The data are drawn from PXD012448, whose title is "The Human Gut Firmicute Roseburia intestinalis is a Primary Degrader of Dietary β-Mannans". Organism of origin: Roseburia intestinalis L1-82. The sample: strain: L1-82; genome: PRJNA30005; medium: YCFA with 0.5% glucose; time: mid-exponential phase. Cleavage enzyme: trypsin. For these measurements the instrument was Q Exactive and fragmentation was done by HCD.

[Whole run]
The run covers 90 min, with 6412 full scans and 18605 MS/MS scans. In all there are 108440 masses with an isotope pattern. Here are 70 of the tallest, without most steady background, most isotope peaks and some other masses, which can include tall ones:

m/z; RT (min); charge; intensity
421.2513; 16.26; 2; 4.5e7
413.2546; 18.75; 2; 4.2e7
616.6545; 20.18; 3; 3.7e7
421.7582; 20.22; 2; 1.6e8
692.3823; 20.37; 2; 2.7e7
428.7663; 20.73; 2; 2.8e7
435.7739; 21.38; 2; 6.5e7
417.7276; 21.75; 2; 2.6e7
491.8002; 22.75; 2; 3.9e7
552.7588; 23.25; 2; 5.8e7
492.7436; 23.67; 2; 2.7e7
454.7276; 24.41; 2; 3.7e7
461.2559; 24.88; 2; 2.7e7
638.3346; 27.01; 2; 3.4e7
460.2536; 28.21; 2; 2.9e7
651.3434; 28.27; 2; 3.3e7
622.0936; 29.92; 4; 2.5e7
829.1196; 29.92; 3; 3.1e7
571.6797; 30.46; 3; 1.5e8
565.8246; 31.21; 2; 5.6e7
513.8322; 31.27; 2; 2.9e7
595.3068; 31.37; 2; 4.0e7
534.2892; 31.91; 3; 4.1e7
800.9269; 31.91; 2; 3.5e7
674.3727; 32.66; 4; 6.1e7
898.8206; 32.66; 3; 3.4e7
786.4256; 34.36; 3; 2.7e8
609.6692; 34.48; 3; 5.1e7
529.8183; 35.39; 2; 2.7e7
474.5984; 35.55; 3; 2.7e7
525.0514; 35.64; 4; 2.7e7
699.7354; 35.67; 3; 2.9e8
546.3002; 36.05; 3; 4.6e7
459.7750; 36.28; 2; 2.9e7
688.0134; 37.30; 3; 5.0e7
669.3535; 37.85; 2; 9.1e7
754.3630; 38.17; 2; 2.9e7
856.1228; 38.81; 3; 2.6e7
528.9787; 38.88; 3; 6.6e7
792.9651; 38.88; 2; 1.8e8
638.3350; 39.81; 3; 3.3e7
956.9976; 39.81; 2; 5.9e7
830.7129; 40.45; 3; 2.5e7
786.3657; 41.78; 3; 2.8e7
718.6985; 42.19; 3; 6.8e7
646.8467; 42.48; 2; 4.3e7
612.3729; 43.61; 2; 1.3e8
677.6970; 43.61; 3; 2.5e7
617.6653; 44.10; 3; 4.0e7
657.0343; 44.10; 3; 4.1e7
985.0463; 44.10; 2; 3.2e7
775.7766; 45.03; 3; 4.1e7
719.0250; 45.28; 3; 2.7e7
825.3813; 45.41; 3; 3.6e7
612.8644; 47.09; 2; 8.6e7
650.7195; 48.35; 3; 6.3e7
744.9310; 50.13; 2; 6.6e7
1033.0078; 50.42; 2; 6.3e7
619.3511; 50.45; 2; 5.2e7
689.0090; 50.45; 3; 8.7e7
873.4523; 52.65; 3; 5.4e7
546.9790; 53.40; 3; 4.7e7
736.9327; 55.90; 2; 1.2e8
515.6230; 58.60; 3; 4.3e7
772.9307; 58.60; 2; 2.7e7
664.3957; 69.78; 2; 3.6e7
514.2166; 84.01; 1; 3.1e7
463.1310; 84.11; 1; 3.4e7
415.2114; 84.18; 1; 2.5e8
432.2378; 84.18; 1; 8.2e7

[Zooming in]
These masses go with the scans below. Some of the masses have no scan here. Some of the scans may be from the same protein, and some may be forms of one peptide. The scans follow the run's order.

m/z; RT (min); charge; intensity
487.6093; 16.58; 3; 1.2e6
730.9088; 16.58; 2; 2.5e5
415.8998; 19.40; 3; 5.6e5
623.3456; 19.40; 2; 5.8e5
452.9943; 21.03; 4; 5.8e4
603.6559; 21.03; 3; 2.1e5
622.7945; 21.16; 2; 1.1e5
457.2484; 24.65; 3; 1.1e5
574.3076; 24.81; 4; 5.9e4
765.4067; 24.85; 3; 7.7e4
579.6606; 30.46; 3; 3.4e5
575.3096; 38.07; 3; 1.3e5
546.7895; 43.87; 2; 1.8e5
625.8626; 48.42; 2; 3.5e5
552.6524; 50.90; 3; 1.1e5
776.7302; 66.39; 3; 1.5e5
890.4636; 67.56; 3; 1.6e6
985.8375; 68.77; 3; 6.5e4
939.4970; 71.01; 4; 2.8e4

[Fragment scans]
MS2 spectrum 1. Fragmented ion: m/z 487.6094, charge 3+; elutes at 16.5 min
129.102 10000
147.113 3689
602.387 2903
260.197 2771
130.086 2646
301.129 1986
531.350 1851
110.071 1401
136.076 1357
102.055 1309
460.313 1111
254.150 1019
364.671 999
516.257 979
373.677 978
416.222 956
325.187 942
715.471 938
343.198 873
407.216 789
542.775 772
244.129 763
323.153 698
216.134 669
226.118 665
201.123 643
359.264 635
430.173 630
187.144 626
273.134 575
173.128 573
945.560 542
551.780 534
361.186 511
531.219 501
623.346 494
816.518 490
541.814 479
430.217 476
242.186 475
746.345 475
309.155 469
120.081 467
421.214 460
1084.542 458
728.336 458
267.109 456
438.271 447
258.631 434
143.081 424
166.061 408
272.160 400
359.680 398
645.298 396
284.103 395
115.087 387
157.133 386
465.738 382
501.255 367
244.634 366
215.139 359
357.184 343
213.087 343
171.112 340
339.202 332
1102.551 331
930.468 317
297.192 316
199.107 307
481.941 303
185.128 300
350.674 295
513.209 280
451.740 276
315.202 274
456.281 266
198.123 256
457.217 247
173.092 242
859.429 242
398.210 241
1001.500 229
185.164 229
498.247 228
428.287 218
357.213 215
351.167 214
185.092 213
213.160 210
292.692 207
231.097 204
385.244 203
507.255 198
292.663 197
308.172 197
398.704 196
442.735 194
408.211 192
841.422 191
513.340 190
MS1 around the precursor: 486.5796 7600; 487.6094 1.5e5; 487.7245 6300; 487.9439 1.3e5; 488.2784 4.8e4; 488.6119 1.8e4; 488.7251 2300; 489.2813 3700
ID: SKYHETLAATVIK
Probability correct: 0.99
Protein: LUD domain-containing protein (RIL182_01604, C7G828)
Peak identities: 102.055 -> E immonium, 110.071 -> H immonium, 115.087 -> AA-28 internal, 129.102 -> y1-18, 130.086 -> y1-17, 136.076 -> Y immonium, 143.081 -> AA internal, 147.113 -> y1, 157.133 -> LA-28 internal, 173.092 -> AT internal, 173.128 -> TV-28 internal, 185.128 -> LA internal, 185.164 -> VI-28 internal, 187.144 -> TL-28 internal, 198.123 -> b2-18, 199.107 -> b2-17, 201.123 -> TV internal, 213.087 -> ET-18 internal, 213.160 -> VI internal, 215.139 -> TL internal, 216.134 -> b2, 226.118 -> AAT-18 internal, 231.097 -> ET internal, 242.186 -> y2-18, 244.129 -> AAT internal, 254.150 -> ATV-18 internal, 258.631 -> b4^2, 260.197 -> y2, 267.109 -> HE internal, 272.160 -> ATV internal, 273.134 -> YH-28 internal, 292.692 -> y6-18^2, 301.129 -> YH internal, 323.153 -> b5^2, 343.198 -> AATV internal, 357.213 -> TLAA internal, 359.264 -> y3, 361.186 -> b3-18, 364.671 -> b6-18^2, 373.677 -> b6^2, 385.244 -> ATVI internal, 421.214 -> b7-18^2, 430.173 -> YHE internal, 430.217 -> b7^2, 460.313 -> y4, 465.738 -> b8^2, 498.247 -> b4-18, 501.255 -> b9^2, 513.340 -> y5-18, 516.257 -> b4, 531.219 -> YHET internal, 531.350 -> y5, 541.814 -> y10^2, 542.775 -> b10-18^2, 551.780 -> b10^2, 602.387 -> y6, 623.346 -> y11^2, 645.298 -> b5, 715.471 -> y7, 728.336 -> b6-18, 746.345 -> b6, 816.518 -> y8, 841.422 -> b7-18, 859.429 -> b7, 930.468 -> b8, 945.560 -> y9, 1001.500 -> b9, 1084.542 -> b10-18, 1102.551 -> b10

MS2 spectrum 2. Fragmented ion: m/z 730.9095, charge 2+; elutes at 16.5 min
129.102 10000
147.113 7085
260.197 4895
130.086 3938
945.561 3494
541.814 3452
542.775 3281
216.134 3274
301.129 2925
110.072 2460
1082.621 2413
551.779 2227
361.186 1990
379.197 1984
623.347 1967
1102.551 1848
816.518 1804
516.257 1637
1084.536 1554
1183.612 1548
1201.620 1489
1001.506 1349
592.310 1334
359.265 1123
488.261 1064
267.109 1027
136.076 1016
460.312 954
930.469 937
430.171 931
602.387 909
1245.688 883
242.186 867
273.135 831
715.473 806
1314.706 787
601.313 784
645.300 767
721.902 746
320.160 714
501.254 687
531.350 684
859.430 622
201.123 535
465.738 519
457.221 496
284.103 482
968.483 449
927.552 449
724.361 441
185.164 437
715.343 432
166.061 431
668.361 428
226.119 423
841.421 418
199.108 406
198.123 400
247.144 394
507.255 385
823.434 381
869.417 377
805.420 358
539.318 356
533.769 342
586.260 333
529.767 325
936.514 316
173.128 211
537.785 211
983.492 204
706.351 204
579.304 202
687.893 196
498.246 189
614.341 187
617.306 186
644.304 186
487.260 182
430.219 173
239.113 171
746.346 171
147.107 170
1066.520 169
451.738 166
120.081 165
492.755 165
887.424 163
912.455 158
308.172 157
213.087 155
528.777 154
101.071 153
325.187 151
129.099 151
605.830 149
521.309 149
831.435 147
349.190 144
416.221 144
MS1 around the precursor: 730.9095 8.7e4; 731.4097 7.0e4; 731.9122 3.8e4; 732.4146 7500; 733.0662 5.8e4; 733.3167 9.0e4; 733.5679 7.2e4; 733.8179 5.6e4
Same neutral mass as scan 1, at another charge and at about the same time. The peaks in common include scan 1's y4, y5, y6, y7, y8, y9, y10^2 and y11^2.
ID: SKYHETLAATVIK
Probability correct: 0.99
Protein: LUD domain-containing protein (RIL182_01604, C7G828)
Peak identities: 110.072 -> H immonium, 129.102 -> y1-18, 130.086 -> y1-17, 136.076 -> Y immonium, 147.113 -> y1, 173.128 -> TV-28 internal, 198.123 -> b2-18, 199.108 -> b2-17, 201.123 -> TV internal, 216.134 -> b2, 239.113 -> HE-28 internal, 242.186 -> y2-18, 260.197 -> y2, 267.109 -> HE internal, 273.135 -> YH-28 internal, 301.129 -> YH internal, 359.265 -> y3, 361.186 -> b3-18, 379.197 -> b3, 430.171 -> YHE internal, 430.219 -> b7^2, 457.221 -> b8-17^2, 460.312 -> y4, 465.738 -> b8^2, 488.261 -> a4, 498.246 -> b4-18, 501.254 -> b9^2, 516.257 -> b4, 531.350 -> y5, 541.814 -> y10^2, 542.775 -> b10-18^2, 551.779 -> b10^2, 592.310 -> b11-18^2, 601.313 -> b11^2, 602.387 -> y6, 614.341 -> y11-18^2, 617.306 -> a5, 623.347 -> y11^2, 645.300 -> b5, 715.473 -> y7, 721.902 -> prec-18^2, 746.346 -> b6, 816.518 -> y8, 831.435 -> a7, 841.421 -> b7-18, 859.430 -> b7, 912.455 -> b8-18, 927.552 -> y9-18, 930.469 -> b8, 945.561 -> y9, 983.492 -> b9-18, 1001.506 -> b9, 1082.621 -> y10, 1084.536 -> b10-18, 1102.551 -> b10, 1183.612 -> b11-18, 1201.620 -> b11, 1245.688 -> y11, 1314.706 -> b12

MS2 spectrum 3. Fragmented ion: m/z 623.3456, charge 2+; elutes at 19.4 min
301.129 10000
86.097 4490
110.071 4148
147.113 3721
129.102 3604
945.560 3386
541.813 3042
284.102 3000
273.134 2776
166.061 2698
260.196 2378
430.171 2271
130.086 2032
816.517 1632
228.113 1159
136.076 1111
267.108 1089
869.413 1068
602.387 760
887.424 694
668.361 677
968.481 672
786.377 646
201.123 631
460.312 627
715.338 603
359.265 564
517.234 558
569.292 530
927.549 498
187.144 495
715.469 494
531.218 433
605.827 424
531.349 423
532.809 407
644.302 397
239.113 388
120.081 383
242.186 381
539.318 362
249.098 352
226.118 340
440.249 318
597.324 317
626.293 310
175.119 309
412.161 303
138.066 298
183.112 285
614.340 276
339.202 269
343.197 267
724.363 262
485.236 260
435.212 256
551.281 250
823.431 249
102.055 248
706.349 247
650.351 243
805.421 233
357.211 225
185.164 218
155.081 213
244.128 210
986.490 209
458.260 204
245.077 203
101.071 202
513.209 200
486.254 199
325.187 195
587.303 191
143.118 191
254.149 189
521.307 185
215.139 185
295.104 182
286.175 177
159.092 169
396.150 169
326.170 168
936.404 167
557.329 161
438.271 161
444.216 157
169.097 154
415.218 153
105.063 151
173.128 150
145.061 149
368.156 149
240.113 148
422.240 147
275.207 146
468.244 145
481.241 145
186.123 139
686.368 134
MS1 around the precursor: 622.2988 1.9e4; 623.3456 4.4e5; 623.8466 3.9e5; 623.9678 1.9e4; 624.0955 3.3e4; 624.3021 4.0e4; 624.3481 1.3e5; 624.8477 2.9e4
Compared with scan 2, the neutral mass is about 215.13 Da lighter. Recurring here: scan 2's y3, y4, y5, y6, y7, y8, y9 and y10^2. Moved by the same mass: scan 2's b4 to 301.129 (b2 here), b5 to 430.171 (b3 here), b6 to 531.218 (b4 here), b7 to 644.302 (b5 here), b8 to 715.338 (b6 here).
ID: YHETLAATVIK
Probability correct: 0.99
Protein: LUD domain-containing protein (RIL182_01604, C7G828)
Peak identities: 86.097 -> L/I immonium, 102.055 -> E immonium, 110.071 -> H immonium, 129.102 -> y1-18, 130.086 -> y1-17, 136.076 -> Y immonium, 147.113 -> y1, 173.128 -> TV-28 internal, 183.112 -> TV-18 internal, 187.144 -> TL-28 internal, 201.123 -> TV internal, 215.139 -> TL internal, 226.118 -> AAT-18 internal, 239.113 -> HE-28 internal, 242.186 -> y2-18, 244.128 -> AAT internal, 249.098 -> HE-18 internal, 260.196 -> y2, 267.108 -> HE internal, 273.134 -> a2, 286.175 -> TLA internal, 301.129 -> b2, 343.197 -> AATV internal, 357.211 -> TLAA internal, 359.265 -> y3, 368.156 -> HET internal, 412.161 -> b3-18, 415.218 -> ETLA internal, 430.171 -> b3, 435.212 -> b8-18^2, 444.216 -> b8^2, 460.312 -> y4, 481.241 -> HETL internal, 513.209 -> b4-18, 531.218 -> b4, 531.349 -> y5, 532.809 -> y10-18^2, 541.813 -> y10^2, 602.387 -> y6, 614.340 -> prec-18^2, 626.293 -> b5-18, 644.302 -> b5, 715.338 -> b6, 715.469 -> y7, 786.377 -> b7, 816.517 -> y8, 869.413 -> b8-18, 887.424 -> b8, 927.549 -> y9-18, 945.560 -> y9, 968.481 -> b9-18, 986.490 -> b9

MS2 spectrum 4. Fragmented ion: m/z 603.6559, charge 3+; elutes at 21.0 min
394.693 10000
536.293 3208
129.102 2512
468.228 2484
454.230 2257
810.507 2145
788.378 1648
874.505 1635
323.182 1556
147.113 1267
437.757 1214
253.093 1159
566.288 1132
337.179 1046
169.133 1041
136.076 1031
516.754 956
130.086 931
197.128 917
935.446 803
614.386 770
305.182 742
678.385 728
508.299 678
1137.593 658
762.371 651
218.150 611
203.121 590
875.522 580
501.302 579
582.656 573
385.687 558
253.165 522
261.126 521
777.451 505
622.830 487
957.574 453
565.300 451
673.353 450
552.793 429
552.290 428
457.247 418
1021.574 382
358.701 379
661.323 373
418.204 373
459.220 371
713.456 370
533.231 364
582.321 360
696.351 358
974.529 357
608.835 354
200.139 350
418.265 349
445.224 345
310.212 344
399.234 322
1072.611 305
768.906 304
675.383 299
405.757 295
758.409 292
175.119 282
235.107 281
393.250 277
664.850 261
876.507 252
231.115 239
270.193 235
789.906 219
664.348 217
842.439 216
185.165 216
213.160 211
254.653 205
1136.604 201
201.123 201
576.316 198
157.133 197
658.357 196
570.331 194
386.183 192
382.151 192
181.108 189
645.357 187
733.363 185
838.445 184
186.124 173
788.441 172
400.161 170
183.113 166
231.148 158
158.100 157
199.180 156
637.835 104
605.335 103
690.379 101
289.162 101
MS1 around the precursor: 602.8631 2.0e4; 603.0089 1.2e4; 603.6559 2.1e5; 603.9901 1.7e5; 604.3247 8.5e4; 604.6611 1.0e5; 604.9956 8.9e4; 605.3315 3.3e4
ID: LREHHDFPVIM[Oxidation]LSAK
Probability correct: 0.99
Protein: Stage 0 sporulation protein A homolog (phoP_1, C7G8Z4)
Peak identities: 129.102 -> y1-18, 130.086 -> y1-17, 147.113 -> y1, 169.133 -> PV-28 internal, 185.165 -> VI-28 internal, 197.128 -> PV internal, 200.139 -> y2-18, 201.123 -> y2-17, 213.160 -> VI internal, 218.150 -> y2, 253.093 -> HD internal, 253.165 -> b2-17, 261.126 -> IM[Oxidation] internal, 270.193 -> b2, 305.182 -> y3, 310.212 -> PVI internal, 337.179 -> b5^2, 385.687 -> b6-18^2, 386.183 -> b6-17^2, 394.693 -> b6^2, 399.234 -> b3, 400.161 -> HDF internal, 405.757 -> y8-64^2, 418.265 -> y4, 437.757 -> y8^2, 457.247 -> PVIM[Oxidation] internal, 459.220 -> b7-18^2, 468.228 -> b7^2, 501.302 -> y5-64, 508.299 -> a4, 516.754 -> b8^2, 536.293 -> b4, 565.300 -> y5, 566.288 -> b9^2, 570.331 -> PVIM[Oxidation]L internal, 582.321 -> prec-64^3, 582.656 -> prec-64^3 M+1, 614.386 -> y6-64, 622.830 -> b10^2, 645.357 -> a5, 673.353 -> b5, 678.385 -> y6, 696.351 -> b11^2, 713.456 -> y7-64, 777.451 -> y7, 788.378 -> b6, 810.507 -> y8-64, 874.505 -> y8, 935.446 -> b7, 957.574 -> y9-64, 1021.574 -> y9, 1136.604 -> y10

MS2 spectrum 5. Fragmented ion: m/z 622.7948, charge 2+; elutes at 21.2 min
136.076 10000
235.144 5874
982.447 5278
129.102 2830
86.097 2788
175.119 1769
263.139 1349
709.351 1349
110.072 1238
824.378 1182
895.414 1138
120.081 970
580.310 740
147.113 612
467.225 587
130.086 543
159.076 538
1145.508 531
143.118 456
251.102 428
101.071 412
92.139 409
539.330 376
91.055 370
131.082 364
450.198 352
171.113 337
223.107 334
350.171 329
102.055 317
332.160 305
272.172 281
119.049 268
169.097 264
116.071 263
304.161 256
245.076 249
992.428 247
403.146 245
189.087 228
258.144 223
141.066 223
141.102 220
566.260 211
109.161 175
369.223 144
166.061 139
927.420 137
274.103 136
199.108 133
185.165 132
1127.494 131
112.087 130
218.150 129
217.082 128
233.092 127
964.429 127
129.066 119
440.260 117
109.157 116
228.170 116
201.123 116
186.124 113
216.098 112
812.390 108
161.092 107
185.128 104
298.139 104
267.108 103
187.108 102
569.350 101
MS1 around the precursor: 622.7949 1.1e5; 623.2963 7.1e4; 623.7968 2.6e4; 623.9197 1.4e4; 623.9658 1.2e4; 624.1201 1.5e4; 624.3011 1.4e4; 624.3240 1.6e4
ID: VYSADEIYER
Probability correct: 0.99
Protein: Stage 0 sporulation protein A homolog (phoP_1, C7G8Z4)
Peak identities: 86.097 -> L/I immonium, 102.055 -> E immonium, 112.087 -> R-17 immonium, 131.082 -> SA-28 internal, 136.076 -> Y immonium, 141.066 -> SA-18 internal, 159.076 -> SA internal, 175.119 -> y1, 217.082 -> DE-28 internal, 223.107 -> YS-28 internal, 233.092 -> YS-18 internal, 235.144 -> a2, 245.076 -> DE internal, 251.102 -> YS internal, 263.139 -> b2, 274.103 -> SAD internal, 304.161 -> y2, 332.160 -> b3-18, 350.171 -> b3, 403.146 -> SADE internal, 450.198 -> y3-17, 467.225 -> y3, 580.310 -> y4, 709.351 -> y5, 824.378 -> y6, 895.414 -> y7, 964.429 -> y8-18, 982.447 -> y8, 1127.494 -> y9-18, 1145.508 -> y9

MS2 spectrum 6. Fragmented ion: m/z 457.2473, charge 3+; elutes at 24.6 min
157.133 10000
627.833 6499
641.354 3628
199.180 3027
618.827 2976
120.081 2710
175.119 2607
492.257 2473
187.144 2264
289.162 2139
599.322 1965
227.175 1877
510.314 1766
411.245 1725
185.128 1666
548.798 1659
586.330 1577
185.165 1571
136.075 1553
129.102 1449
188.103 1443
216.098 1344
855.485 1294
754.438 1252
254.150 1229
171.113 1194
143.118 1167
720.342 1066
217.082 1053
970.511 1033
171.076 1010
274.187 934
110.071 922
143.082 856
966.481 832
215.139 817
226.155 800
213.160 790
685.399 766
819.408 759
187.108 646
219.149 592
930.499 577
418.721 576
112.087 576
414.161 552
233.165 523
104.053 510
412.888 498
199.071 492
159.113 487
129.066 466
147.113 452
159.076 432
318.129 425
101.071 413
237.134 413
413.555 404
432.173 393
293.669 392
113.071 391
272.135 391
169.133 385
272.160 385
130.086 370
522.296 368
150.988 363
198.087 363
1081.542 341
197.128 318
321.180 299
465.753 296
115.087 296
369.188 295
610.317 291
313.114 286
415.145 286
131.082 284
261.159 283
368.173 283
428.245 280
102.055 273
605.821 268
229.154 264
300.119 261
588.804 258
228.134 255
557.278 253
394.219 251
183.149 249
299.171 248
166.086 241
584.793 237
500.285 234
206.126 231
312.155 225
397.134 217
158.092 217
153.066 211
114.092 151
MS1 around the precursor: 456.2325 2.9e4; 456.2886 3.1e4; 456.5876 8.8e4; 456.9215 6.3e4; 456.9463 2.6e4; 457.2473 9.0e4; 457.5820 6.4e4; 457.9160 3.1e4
ID: AINTDTIMVHVR
Probability correct: 0.99
Protein: Stage 0 sporulation protein A homolog (phoP_1, C7G8Z4)
Peak identities: 104.053 -> M immonium, 110.071 -> H immonium, 112.087 -> R-17 immonium, 157.133 -> a2, 158.092 -> y1-17, 175.119 -> y1, 185.128 -> b2, 206.126 -> y3^2, 274.187 -> y2, 299.171 -> b3, 300.119 -> TDT-18 internal, 318.129 -> TDT internal, 321.180 -> y5^2, 368.173 -> MVH internal, 394.219 -> y3-17, 411.245 -> y3, 428.245 -> y7^2, 432.173 -> NTDT internal, 510.314 -> y4, 584.793 -> y10-17^2, 641.354 -> y5, 754.438 -> y6, 855.485 -> y7, 970.511 -> y8

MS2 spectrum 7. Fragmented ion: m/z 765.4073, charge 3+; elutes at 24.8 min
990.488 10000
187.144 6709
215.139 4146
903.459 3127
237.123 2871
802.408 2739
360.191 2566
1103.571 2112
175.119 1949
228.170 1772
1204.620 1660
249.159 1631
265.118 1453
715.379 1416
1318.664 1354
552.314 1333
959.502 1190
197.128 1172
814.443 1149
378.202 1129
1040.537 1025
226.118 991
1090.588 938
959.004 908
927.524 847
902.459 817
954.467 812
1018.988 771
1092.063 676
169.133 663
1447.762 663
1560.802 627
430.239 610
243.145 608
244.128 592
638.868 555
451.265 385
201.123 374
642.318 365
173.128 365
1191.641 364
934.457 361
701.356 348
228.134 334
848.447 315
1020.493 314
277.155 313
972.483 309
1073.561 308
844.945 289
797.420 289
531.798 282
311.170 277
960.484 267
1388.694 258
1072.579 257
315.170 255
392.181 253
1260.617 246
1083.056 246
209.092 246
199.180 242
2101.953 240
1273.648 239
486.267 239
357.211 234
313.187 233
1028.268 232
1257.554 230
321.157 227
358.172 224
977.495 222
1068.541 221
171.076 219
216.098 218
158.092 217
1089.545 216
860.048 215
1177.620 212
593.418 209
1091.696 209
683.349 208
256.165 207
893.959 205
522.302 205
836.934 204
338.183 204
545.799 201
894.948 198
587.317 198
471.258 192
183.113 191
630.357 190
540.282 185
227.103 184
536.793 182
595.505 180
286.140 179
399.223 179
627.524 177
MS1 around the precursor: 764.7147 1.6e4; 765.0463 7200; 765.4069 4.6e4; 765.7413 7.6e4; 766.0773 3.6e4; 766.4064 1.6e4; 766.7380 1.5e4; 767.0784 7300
ID: ITYLDKNKNTISTSYTLYR
Probability correct: 0.99
Protein: Bacterial group 3 Ig-like protein (RIL182_00909, C7G8U2)
Peak identities: 158.092 -> y1-17, 173.128 -> IS-28 internal, 175.119 -> y1, 183.113 -> IS-18 internal, 187.144 -> a2, 197.128 -> b2-18, 201.123 -> IS internal, 215.139 -> b2, 216.098 -> NT internal, 237.123 -> TY-28 internal, 243.145 -> KN internal, 244.128 -> DK internal, 249.159 -> YL-28 internal, 265.118 -> TY internal, 277.155 -> YL internal, 321.157 -> y2-17, 338.183 -> y2, 357.211 -> LDK internal, 358.172 -> DKN internal, 360.191 -> b3-18, 378.202 -> b3, 392.181 -> YLD internal, 451.265 -> y3, 471.258 -> LDKN internal, 486.267 -> DKNK internal, 536.793 -> b9-18^2, 545.799 -> b9^2, 552.314 -> y4, 587.317 -> b10-18^2, 715.379 -> y5, 802.408 -> y6, 844.945 -> y14^2, 848.447 -> b7, 893.959 -> y15-17^2, 902.459 -> y15^2, 903.459 -> y7, 959.004 -> y16^2, 959.502 -> y16^2 M+1, 972.483 -> y8-18, 990.488 -> y8, 1040.537 -> y17^2, 1072.579 -> b9-18, 1073.561 -> b9-17, 1090.588 -> b9, 1103.571 -> y9, 1191.641 -> b10, 1204.620 -> y10, 1318.664 -> y11, 1560.802 -> y13

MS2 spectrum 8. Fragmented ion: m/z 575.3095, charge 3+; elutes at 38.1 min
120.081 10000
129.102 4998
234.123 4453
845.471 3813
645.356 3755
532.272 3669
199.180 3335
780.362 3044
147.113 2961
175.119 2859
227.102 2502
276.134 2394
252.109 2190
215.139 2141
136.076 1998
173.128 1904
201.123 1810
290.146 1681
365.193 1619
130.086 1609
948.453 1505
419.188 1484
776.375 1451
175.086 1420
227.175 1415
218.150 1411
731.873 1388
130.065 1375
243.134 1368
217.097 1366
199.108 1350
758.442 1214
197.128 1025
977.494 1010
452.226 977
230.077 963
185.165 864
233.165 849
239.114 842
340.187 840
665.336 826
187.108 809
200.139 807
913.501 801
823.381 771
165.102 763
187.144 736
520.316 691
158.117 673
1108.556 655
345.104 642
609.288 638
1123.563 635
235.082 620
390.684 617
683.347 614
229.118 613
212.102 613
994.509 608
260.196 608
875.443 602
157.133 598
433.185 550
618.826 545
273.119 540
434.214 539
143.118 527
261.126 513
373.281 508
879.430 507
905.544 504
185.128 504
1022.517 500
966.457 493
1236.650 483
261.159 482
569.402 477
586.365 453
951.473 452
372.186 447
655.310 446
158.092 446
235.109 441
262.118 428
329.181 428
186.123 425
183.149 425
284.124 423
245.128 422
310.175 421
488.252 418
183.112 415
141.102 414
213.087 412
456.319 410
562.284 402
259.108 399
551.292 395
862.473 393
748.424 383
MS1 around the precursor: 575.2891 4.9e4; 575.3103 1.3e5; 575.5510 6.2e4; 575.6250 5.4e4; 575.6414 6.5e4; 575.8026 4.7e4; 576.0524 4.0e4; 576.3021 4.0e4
ID: NHLSVNDVSILLEDR
Probability correct: 0.90
Protein: HTH cro/C1-type domain-containing protein (RIL182_00956, C7G670)
Peak identities: 158.092 -> y1-17, 175.119 -> y1, 235.082 -> b2-17, 252.109 -> b2, 273.119 -> y2-17, 290.146 -> y2, 365.193 -> b3, 390.684 -> b7^2, 419.188 -> y3, 434.214 -> b4-18, 452.226 -> b4, 532.272 -> y4, 551.292 -> b5, 645.356 -> y5, 665.336 -> b6, 758.442 -> y6, 780.362 -> b7, 845.471 -> y7, 879.430 -> b8, 948.453 -> b9-18, 966.457 -> b9
Likely also present: NFPELTAKDVFDEAK, 3+, precursor 575.29. Ions: 147.113 -> y1, 218.150 -> y2, 262.118 -> b2, 609.288 -> y5, 823.381 -> y7, 951.473 -> y8, 1022.517 -> y9, 1123.563 -> y10, 1236.650 -> y11

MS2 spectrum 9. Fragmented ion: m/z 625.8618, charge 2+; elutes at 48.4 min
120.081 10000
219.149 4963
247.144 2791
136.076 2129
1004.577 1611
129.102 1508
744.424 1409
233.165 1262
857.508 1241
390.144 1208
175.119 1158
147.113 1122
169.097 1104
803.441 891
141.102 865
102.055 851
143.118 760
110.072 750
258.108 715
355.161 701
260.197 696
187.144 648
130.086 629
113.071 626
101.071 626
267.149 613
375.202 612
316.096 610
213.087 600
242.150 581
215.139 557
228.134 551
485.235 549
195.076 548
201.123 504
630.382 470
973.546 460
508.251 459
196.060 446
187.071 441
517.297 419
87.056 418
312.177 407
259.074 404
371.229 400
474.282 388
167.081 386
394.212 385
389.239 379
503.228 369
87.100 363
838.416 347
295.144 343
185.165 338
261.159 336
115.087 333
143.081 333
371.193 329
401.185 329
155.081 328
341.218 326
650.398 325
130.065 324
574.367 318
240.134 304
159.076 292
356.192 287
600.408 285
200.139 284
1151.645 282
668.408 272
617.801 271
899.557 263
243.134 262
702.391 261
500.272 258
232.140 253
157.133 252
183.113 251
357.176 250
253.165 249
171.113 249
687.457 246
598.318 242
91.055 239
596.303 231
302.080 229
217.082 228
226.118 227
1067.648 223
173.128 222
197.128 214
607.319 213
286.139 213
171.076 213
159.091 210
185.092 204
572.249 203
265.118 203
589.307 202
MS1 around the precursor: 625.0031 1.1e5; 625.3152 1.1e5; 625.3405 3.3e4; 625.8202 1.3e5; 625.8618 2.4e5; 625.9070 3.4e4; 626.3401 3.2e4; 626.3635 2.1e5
ID: VFFINLQEIK
Probability correct: 0.99
Protein: SPFH domain-containing protein (ROSINTL182_05054, C7G597)
Peak identities: 87.056 -> N immonium, 101.071 -> Q immonium, 102.055 -> E immonium, 120.081 -> F immonium, 129.102 -> y1-18, 130.086 -> y1-17, 147.113 -> y1, 200.139 -> IN-28 internal, 215.139 -> EI-28 internal, 219.149 -> a2, 228.134 -> IN internal, 233.165 -> FI-28 internal, 242.150 -> LQ internal, 243.134 -> EI internal, 247.144 -> b2, 258.108 -> QE internal, 260.197 -> y2, 261.159 -> FI internal, 267.149 -> FF-28 internal, 295.144 -> FF internal, 341.218 -> INL internal, 356.192 -> NLQ internal, 371.193 -> LQE internal, 371.229 -> y3-18, 375.202 -> FIN internal, 389.239 -> y3, 394.212 -> b3, 485.235 -> NLQE internal, 500.272 -> y4-17, 517.297 -> y4, 630.382 -> y5, 744.424 -> y6, 857.508 -> y7, 1004.577 -> y8, 1151.645 -> y9
Likely also present: EM[Oxidation]GITLDWIR, 2+, precursor 625.32. Ions: 175.119 -> y1, 474.282 -> y3, 589.307 -> y4, 702.391 -> y5, 803.441 -> y6, 973.546 -> y8

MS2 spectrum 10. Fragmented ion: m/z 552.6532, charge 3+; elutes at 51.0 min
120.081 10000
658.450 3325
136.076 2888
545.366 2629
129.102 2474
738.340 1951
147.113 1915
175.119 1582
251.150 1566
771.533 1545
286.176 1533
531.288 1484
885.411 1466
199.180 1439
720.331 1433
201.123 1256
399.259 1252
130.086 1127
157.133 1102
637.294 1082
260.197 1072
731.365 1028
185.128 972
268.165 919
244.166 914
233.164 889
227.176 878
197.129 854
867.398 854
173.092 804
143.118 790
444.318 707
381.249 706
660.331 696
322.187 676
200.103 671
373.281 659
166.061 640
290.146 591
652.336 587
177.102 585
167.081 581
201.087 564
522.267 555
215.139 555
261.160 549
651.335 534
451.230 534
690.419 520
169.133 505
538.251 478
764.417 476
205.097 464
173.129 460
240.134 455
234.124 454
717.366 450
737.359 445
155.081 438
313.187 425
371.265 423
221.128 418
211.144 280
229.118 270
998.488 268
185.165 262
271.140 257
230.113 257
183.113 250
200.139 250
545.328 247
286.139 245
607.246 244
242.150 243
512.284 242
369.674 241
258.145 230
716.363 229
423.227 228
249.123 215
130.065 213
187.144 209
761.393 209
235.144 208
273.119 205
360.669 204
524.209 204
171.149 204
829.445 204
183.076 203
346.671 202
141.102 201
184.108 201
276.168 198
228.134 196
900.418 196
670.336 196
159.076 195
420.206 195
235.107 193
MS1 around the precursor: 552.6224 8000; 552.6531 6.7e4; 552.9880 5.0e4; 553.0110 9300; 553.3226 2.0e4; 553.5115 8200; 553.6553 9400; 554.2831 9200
ID: IHAEADTFLLTALLK
Probability correct: 0.99
Protein: Gp5/Type VI secretion system Vgr protein OB-fold domain-containing protein (RIL182_02774, C7GED6)
Peak identities: 120.081 -> F immonium, 129.102 -> y1-18, 130.086 -> y1-17, 147.113 -> y1, 155.081 -> TA-18 internal, 157.133 -> AL-28 internal, 173.092 -> TA internal, 183.076 -> AE-18 internal, 185.128 -> AL internal, 187.144 -> y3^2, 197.129 -> LT-18 internal, 199.180 -> LL-28 internal, 201.087 -> AE internal, 215.139 -> LT internal, 221.128 -> TF-28 internal, 227.176 -> LL internal, 233.164 -> FL-28 internal, 249.123 -> TF internal, 251.150 -> b2, 260.197 -> y2, 261.160 -> FL internal, 268.165 -> LTA-18 internal, 286.176 -> LTA internal, 322.187 -> b3, 360.669 -> b7-18^2, 369.674 -> b7^2, 373.281 -> y3, 399.259 -> LLTA internal, 444.318 -> y4, 451.230 -> b4, 522.267 -> b5, 545.366 -> y5, 637.294 -> b6, 658.450 -> y6, 720.331 -> b7-18, 738.340 -> b7, 771.533 -> y7, 867.398 -> b8-18, 885.411 -> b8, 998.488 -> b9

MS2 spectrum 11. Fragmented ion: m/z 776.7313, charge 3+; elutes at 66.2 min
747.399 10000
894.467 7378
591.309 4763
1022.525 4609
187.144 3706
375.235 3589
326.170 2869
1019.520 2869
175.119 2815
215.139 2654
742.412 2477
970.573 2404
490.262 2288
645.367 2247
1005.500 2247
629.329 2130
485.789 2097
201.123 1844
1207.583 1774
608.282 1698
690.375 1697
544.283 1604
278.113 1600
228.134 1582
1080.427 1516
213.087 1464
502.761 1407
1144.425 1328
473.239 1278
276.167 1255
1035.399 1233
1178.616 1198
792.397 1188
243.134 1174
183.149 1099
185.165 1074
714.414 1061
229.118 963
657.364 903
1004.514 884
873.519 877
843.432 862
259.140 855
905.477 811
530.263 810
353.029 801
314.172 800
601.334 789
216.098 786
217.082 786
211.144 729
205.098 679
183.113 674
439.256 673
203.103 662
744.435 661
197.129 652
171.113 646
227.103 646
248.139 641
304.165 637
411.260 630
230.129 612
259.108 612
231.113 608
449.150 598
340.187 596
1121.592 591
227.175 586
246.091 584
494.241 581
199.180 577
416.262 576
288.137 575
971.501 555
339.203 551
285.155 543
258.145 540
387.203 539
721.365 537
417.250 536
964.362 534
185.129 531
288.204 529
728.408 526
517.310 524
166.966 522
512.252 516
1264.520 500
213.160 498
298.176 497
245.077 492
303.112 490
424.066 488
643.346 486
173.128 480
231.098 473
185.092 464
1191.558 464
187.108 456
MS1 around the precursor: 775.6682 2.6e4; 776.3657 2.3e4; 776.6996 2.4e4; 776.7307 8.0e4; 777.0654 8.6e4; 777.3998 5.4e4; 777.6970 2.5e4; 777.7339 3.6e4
ID: IPDIFGVYNMGVQFGVTDVTR
Probability correct: 0.99
Protein: General stress protein 69 (yhdN_1, C7G7C1)
Peak identities: 173.128 -> VT-28 internal, 175.119 -> y1, 183.113 -> VT-18 internal, 183.149 -> a2, 185.092 -> PD-28 internal, 201.123 -> VT internal, 205.098 -> FG internal, 211.144 -> b2, 213.087 -> PD internal, 217.082 -> TD internal, 228.134 -> VQ internal, 229.118 -> DI internal, 246.091 -> NM internal, 258.145 -> GVT internal, 259.140 -> y2-17, 276.167 -> y2, 278.113 -> YN internal, 285.155 -> GVQ internal, 288.137 -> MGV internal, 298.176 -> a3, 303.112 -> NMG internal, 304.165 -> FGV internal, 326.170 -> b3, 375.235 -> y3, 411.260 -> a4, 417.250 -> IFGV internal, 439.256 -> b4, 473.239 -> y4-17, 490.262 -> y4, 502.761 -> y9-18^2, 530.263 -> PDIFG internal, 591.309 -> y5, 629.329 -> PDIFGV internal, 643.346 -> b6, 690.375 -> y6, 714.414 -> a7, 742.412 -> b7, 747.399 -> y7, 894.467 -> y8, 905.477 -> b8, 1004.514 -> y9-18, 1005.500 -> y9-17, 1019.520 -> b9, 1022.525 -> y9, 1121.592 -> y10, 1178.616 -> y11, 1207.583 -> b11

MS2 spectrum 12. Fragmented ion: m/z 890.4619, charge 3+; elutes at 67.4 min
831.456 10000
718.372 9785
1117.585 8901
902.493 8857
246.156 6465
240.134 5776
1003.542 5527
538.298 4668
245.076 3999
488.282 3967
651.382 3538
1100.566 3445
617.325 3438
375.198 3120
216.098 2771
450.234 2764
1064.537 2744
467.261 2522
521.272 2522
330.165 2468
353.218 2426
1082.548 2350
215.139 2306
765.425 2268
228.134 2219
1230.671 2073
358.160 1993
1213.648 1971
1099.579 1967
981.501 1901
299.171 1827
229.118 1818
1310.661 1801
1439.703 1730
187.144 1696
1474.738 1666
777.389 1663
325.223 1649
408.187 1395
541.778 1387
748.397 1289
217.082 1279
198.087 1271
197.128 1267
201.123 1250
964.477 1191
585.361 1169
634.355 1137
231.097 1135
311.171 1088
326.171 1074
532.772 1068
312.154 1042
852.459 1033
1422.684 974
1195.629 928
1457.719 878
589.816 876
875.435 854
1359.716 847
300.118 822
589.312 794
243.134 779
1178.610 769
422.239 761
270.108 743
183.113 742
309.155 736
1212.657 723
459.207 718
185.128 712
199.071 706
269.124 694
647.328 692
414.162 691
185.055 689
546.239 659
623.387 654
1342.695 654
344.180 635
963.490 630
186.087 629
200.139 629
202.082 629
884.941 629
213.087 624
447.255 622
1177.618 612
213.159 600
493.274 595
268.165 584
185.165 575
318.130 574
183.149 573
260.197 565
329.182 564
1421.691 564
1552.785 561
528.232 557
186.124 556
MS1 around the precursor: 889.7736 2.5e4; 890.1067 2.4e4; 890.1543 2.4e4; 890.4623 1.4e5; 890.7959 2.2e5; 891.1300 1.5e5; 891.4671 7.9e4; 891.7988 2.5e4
ID: none found

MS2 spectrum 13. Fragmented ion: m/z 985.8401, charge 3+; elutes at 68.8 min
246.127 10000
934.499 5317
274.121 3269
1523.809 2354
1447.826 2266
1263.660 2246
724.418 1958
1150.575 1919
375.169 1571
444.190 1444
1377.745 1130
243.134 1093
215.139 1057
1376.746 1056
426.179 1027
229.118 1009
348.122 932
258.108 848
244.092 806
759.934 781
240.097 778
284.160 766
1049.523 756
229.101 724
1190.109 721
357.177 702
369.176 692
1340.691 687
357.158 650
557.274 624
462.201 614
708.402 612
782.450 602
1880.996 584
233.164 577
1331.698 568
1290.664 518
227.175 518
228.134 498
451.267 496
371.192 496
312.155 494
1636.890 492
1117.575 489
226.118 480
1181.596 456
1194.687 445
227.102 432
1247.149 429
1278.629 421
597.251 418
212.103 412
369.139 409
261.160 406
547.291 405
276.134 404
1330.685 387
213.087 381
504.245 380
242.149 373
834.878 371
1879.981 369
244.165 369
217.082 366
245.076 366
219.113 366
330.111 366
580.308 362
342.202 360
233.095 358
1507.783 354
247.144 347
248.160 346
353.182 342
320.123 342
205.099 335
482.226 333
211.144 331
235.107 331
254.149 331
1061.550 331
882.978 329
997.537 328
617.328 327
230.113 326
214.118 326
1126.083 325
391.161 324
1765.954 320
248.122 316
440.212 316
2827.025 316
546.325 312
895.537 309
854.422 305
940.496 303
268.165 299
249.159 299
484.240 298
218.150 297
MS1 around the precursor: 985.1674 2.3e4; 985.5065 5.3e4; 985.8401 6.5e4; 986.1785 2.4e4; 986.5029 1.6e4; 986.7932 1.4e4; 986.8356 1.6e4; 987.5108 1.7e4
ID: C[Carbamidomethyl]ITSIEQELDQIFILTDPEKEIYR with an M+2 precursor
Probability correct: 0.95
Protein: Aspartate carbamoyltransferase regulatory chain (pyrI, C7GGL8)
Peak identities: 213.087 -> DP internal, 215.139 -> IT internal, 217.082 -> TD internal, 227.102 -> PE internal, 227.175 -> IL internal, 229.118 -> LD internal, 230.113 -> EQ-28 internal, 233.164 -> IF-28 internal, 240.097 -> EQ-18 internal, 242.149 -> QI internal, 243.134 -> IE internal, 244.092 -> DQ internal, 246.127 -> a2, 258.108 -> EQ internal, 261.160 -> IF internal, 274.121 -> b2, 353.182 -> IEQ-18 internal, 357.158 -> b3-18, 357.177 -> LDQ internal, 371.192 -> IEQ internal, 375.169 -> b3, 444.190 -> b4-18, 451.267 -> y3, 462.201 -> b4, 484.240 -> PEKE internal, 504.245 -> DQIF internal, 557.274 -> b5-18, 580.308 -> y4, 708.402 -> y5, 882.978 -> y14^2, 934.499 -> y7, 940.496 -> y15^2, 1049.523 -> y8, 1061.550 -> y17^2, 1150.575 -> y9, 1181.596 -> y19-17^2, 1190.109 -> y19^2, 1263.660 -> y10, 1331.698 -> y22-18^2, 1340.691 -> y22^2, 1376.746 -> y11, 1377.745 -> y11 M+1, 1523.809 -> y12, 1636.890 -> y13, 1879.981 -> y15, 1880.996 -> y15 M+1

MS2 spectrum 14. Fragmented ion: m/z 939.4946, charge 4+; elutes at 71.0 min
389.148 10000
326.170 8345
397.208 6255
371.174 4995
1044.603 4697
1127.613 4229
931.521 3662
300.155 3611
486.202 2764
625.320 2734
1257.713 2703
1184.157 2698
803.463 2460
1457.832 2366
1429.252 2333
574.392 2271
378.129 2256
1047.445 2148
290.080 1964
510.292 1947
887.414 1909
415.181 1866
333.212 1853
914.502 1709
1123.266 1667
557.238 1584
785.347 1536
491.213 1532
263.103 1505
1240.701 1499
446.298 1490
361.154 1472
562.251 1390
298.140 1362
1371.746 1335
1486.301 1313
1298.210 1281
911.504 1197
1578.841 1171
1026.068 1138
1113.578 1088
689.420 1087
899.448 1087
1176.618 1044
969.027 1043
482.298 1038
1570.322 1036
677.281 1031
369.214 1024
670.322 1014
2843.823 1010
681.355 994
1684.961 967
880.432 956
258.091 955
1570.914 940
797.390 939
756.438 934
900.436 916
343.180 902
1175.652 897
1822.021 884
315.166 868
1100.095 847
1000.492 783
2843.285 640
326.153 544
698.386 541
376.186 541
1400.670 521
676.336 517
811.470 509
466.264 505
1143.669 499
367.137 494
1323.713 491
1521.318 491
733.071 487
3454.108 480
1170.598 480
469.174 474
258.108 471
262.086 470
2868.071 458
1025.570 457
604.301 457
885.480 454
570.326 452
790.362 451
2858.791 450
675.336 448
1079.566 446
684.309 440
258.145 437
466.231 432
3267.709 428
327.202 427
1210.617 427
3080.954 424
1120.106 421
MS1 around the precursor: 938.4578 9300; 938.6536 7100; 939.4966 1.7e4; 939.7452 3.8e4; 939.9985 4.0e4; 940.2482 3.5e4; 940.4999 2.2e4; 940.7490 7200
ID: VEC[Carbamidomethyl]PIDALDFDILGFIDHNITVNVIQNDKIVSK
Probability correct: 0.99
Protein: Aspartate carbamoyltransferase regulatory chain (pyrI, C7GGL8)
Peak identities: 258.091 -> C[Carbamidomethyl]P internal, 262.086 -> EC[Carbamidomethyl]-28 internal, 263.103 -> DF internal, 290.080 -> EC[Carbamidomethyl] internal, 300.155 -> IDA internal, 315.166 -> TVN internal, 326.170 -> PID internal, 327.202 -> NVI internal, 333.212 -> y3, 361.154 -> a3, 367.137 -> DHN internal, 371.174 -> C[Carbamidomethyl]PI internal, 376.186 -> LDF internal, 378.129 -> DFD internal, 389.148 -> b3, 397.208 -> PIDA internal, 415.181 -> DALD internal, 446.298 -> y4, 466.264 -> y8^2, 486.202 -> b4, 491.213 -> LDFD internal, 510.292 -> PIDAL internal, 574.392 -> y5, 625.320 -> PIDALD internal, 689.420 -> y6, 733.071 -> y19^3, 785.347 -> b7, 803.463 -> y7, 911.504 -> y16^2, 914.502 -> y8-17, 931.521 -> y8, 969.027 -> y17^2, 1025.570 -> y18^2, 1044.603 -> y9, 1127.613 -> y20^2, 1143.669 -> y10, 1175.652 -> y21-17^2, 1184.157 -> y21^2, 1240.701 -> y22^2, 1257.713 -> y11, 1298.210 -> y23^2, 1371.746 -> y24^2, 1429.252 -> y25^2, 1457.832 -> y13, 1521.318 -> y27^2, 1570.322 -> y28-17^2, 1570.914 -> y14, 1578.841 -> y28^2, 1684.961 -> y15, 1822.021 -> y16

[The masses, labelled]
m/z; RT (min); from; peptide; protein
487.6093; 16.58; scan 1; SKYHETLAATVIK; LUD domain-containing protein (C7G828)
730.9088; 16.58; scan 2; SKYHETLAATVIK; LUD domain-containing protein (C7G828)
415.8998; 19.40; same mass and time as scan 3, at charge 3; YHETLAATVIK; LUD domain-containing protein (C7G828)
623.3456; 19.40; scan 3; YHETLAATVIK; LUD domain-containing protein (C7G828)
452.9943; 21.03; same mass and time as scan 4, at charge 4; LREHHDFPVIM[Oxidation]LSAK; Stage 0 sporulation protein A homolog (C7G8Z4)
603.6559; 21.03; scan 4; LREHHDFPVIM[Oxidation]LSAK; Stage 0 sporulation protein A homolog (C7G8Z4)
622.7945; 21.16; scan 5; VYSADEIYER; Stage 0 sporulation protein A homolog (C7G8Z4)
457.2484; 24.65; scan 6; AINTDTIMVHVR; Stage 0 sporulation protein A homolog (C7G8Z4)
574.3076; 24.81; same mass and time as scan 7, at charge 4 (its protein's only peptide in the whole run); ITYLDKNKNTISTSYTLYR; Bacterial group 3 Ig-like protein (C7G8U2) (rests on one peptide)
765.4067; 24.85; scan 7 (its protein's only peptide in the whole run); ITYLDKNKNTISTSYTLYR; Bacterial group 3 Ig-like protein (C7G8U2) (rests on one peptide)
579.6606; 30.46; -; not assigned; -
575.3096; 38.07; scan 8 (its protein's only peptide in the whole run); NHLSVNDVSILLEDR; HTH cro/C1-type domain-containing protein (C7G670) (rests on one peptide)
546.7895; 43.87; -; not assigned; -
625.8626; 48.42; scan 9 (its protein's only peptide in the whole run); VFFINLQEIK; SPFH domain-containing protein (C7G597) (rests on one peptide)
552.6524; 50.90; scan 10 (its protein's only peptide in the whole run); IHAEADTFLLTALLK; Gp5/Type VI secretion system Vgr protein OB-fold domain-containing protein (C7GED6) (rests on one peptide)
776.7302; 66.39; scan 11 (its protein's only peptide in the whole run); IPDIFGVYNMGVQFGVTDVTR; General stress protein 69 (C7G7C1) (rests on one peptide)
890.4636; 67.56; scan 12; not assigned; -
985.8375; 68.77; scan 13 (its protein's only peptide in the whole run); C[Carbamidomethyl]ITSIEQELDQIFILTDPEKEIYR with an M+2 precursor; pyrI (rests on one peptide)
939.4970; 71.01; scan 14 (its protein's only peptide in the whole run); VEC[Carbamidomethyl]PIDALDFDILGFIDHNITVNVIQNDKIVSK; pyrI (rests on one peptide)

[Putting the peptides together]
- Scans 1, 2 and 3: 2 peptides of LUD domain-containing protein (RIL182_01604, C7G828). These scans cover residues 6-18 of its 213 residues.
- Scans 4, 5 and 6: 3 peptides of Stage 0 sporulation protein A homolog (phoP_1, C7G8Z4). These scans cover residues 69-83, 179-188 and 194-205 of its 235 residues.
- Scans 13 and 14: 2 peptides of Aspartate carbamoyltransferase regulatory chain (pyrI, C7GGL8). These scans cover residues 56-88 and 108-131 of its 145 residues.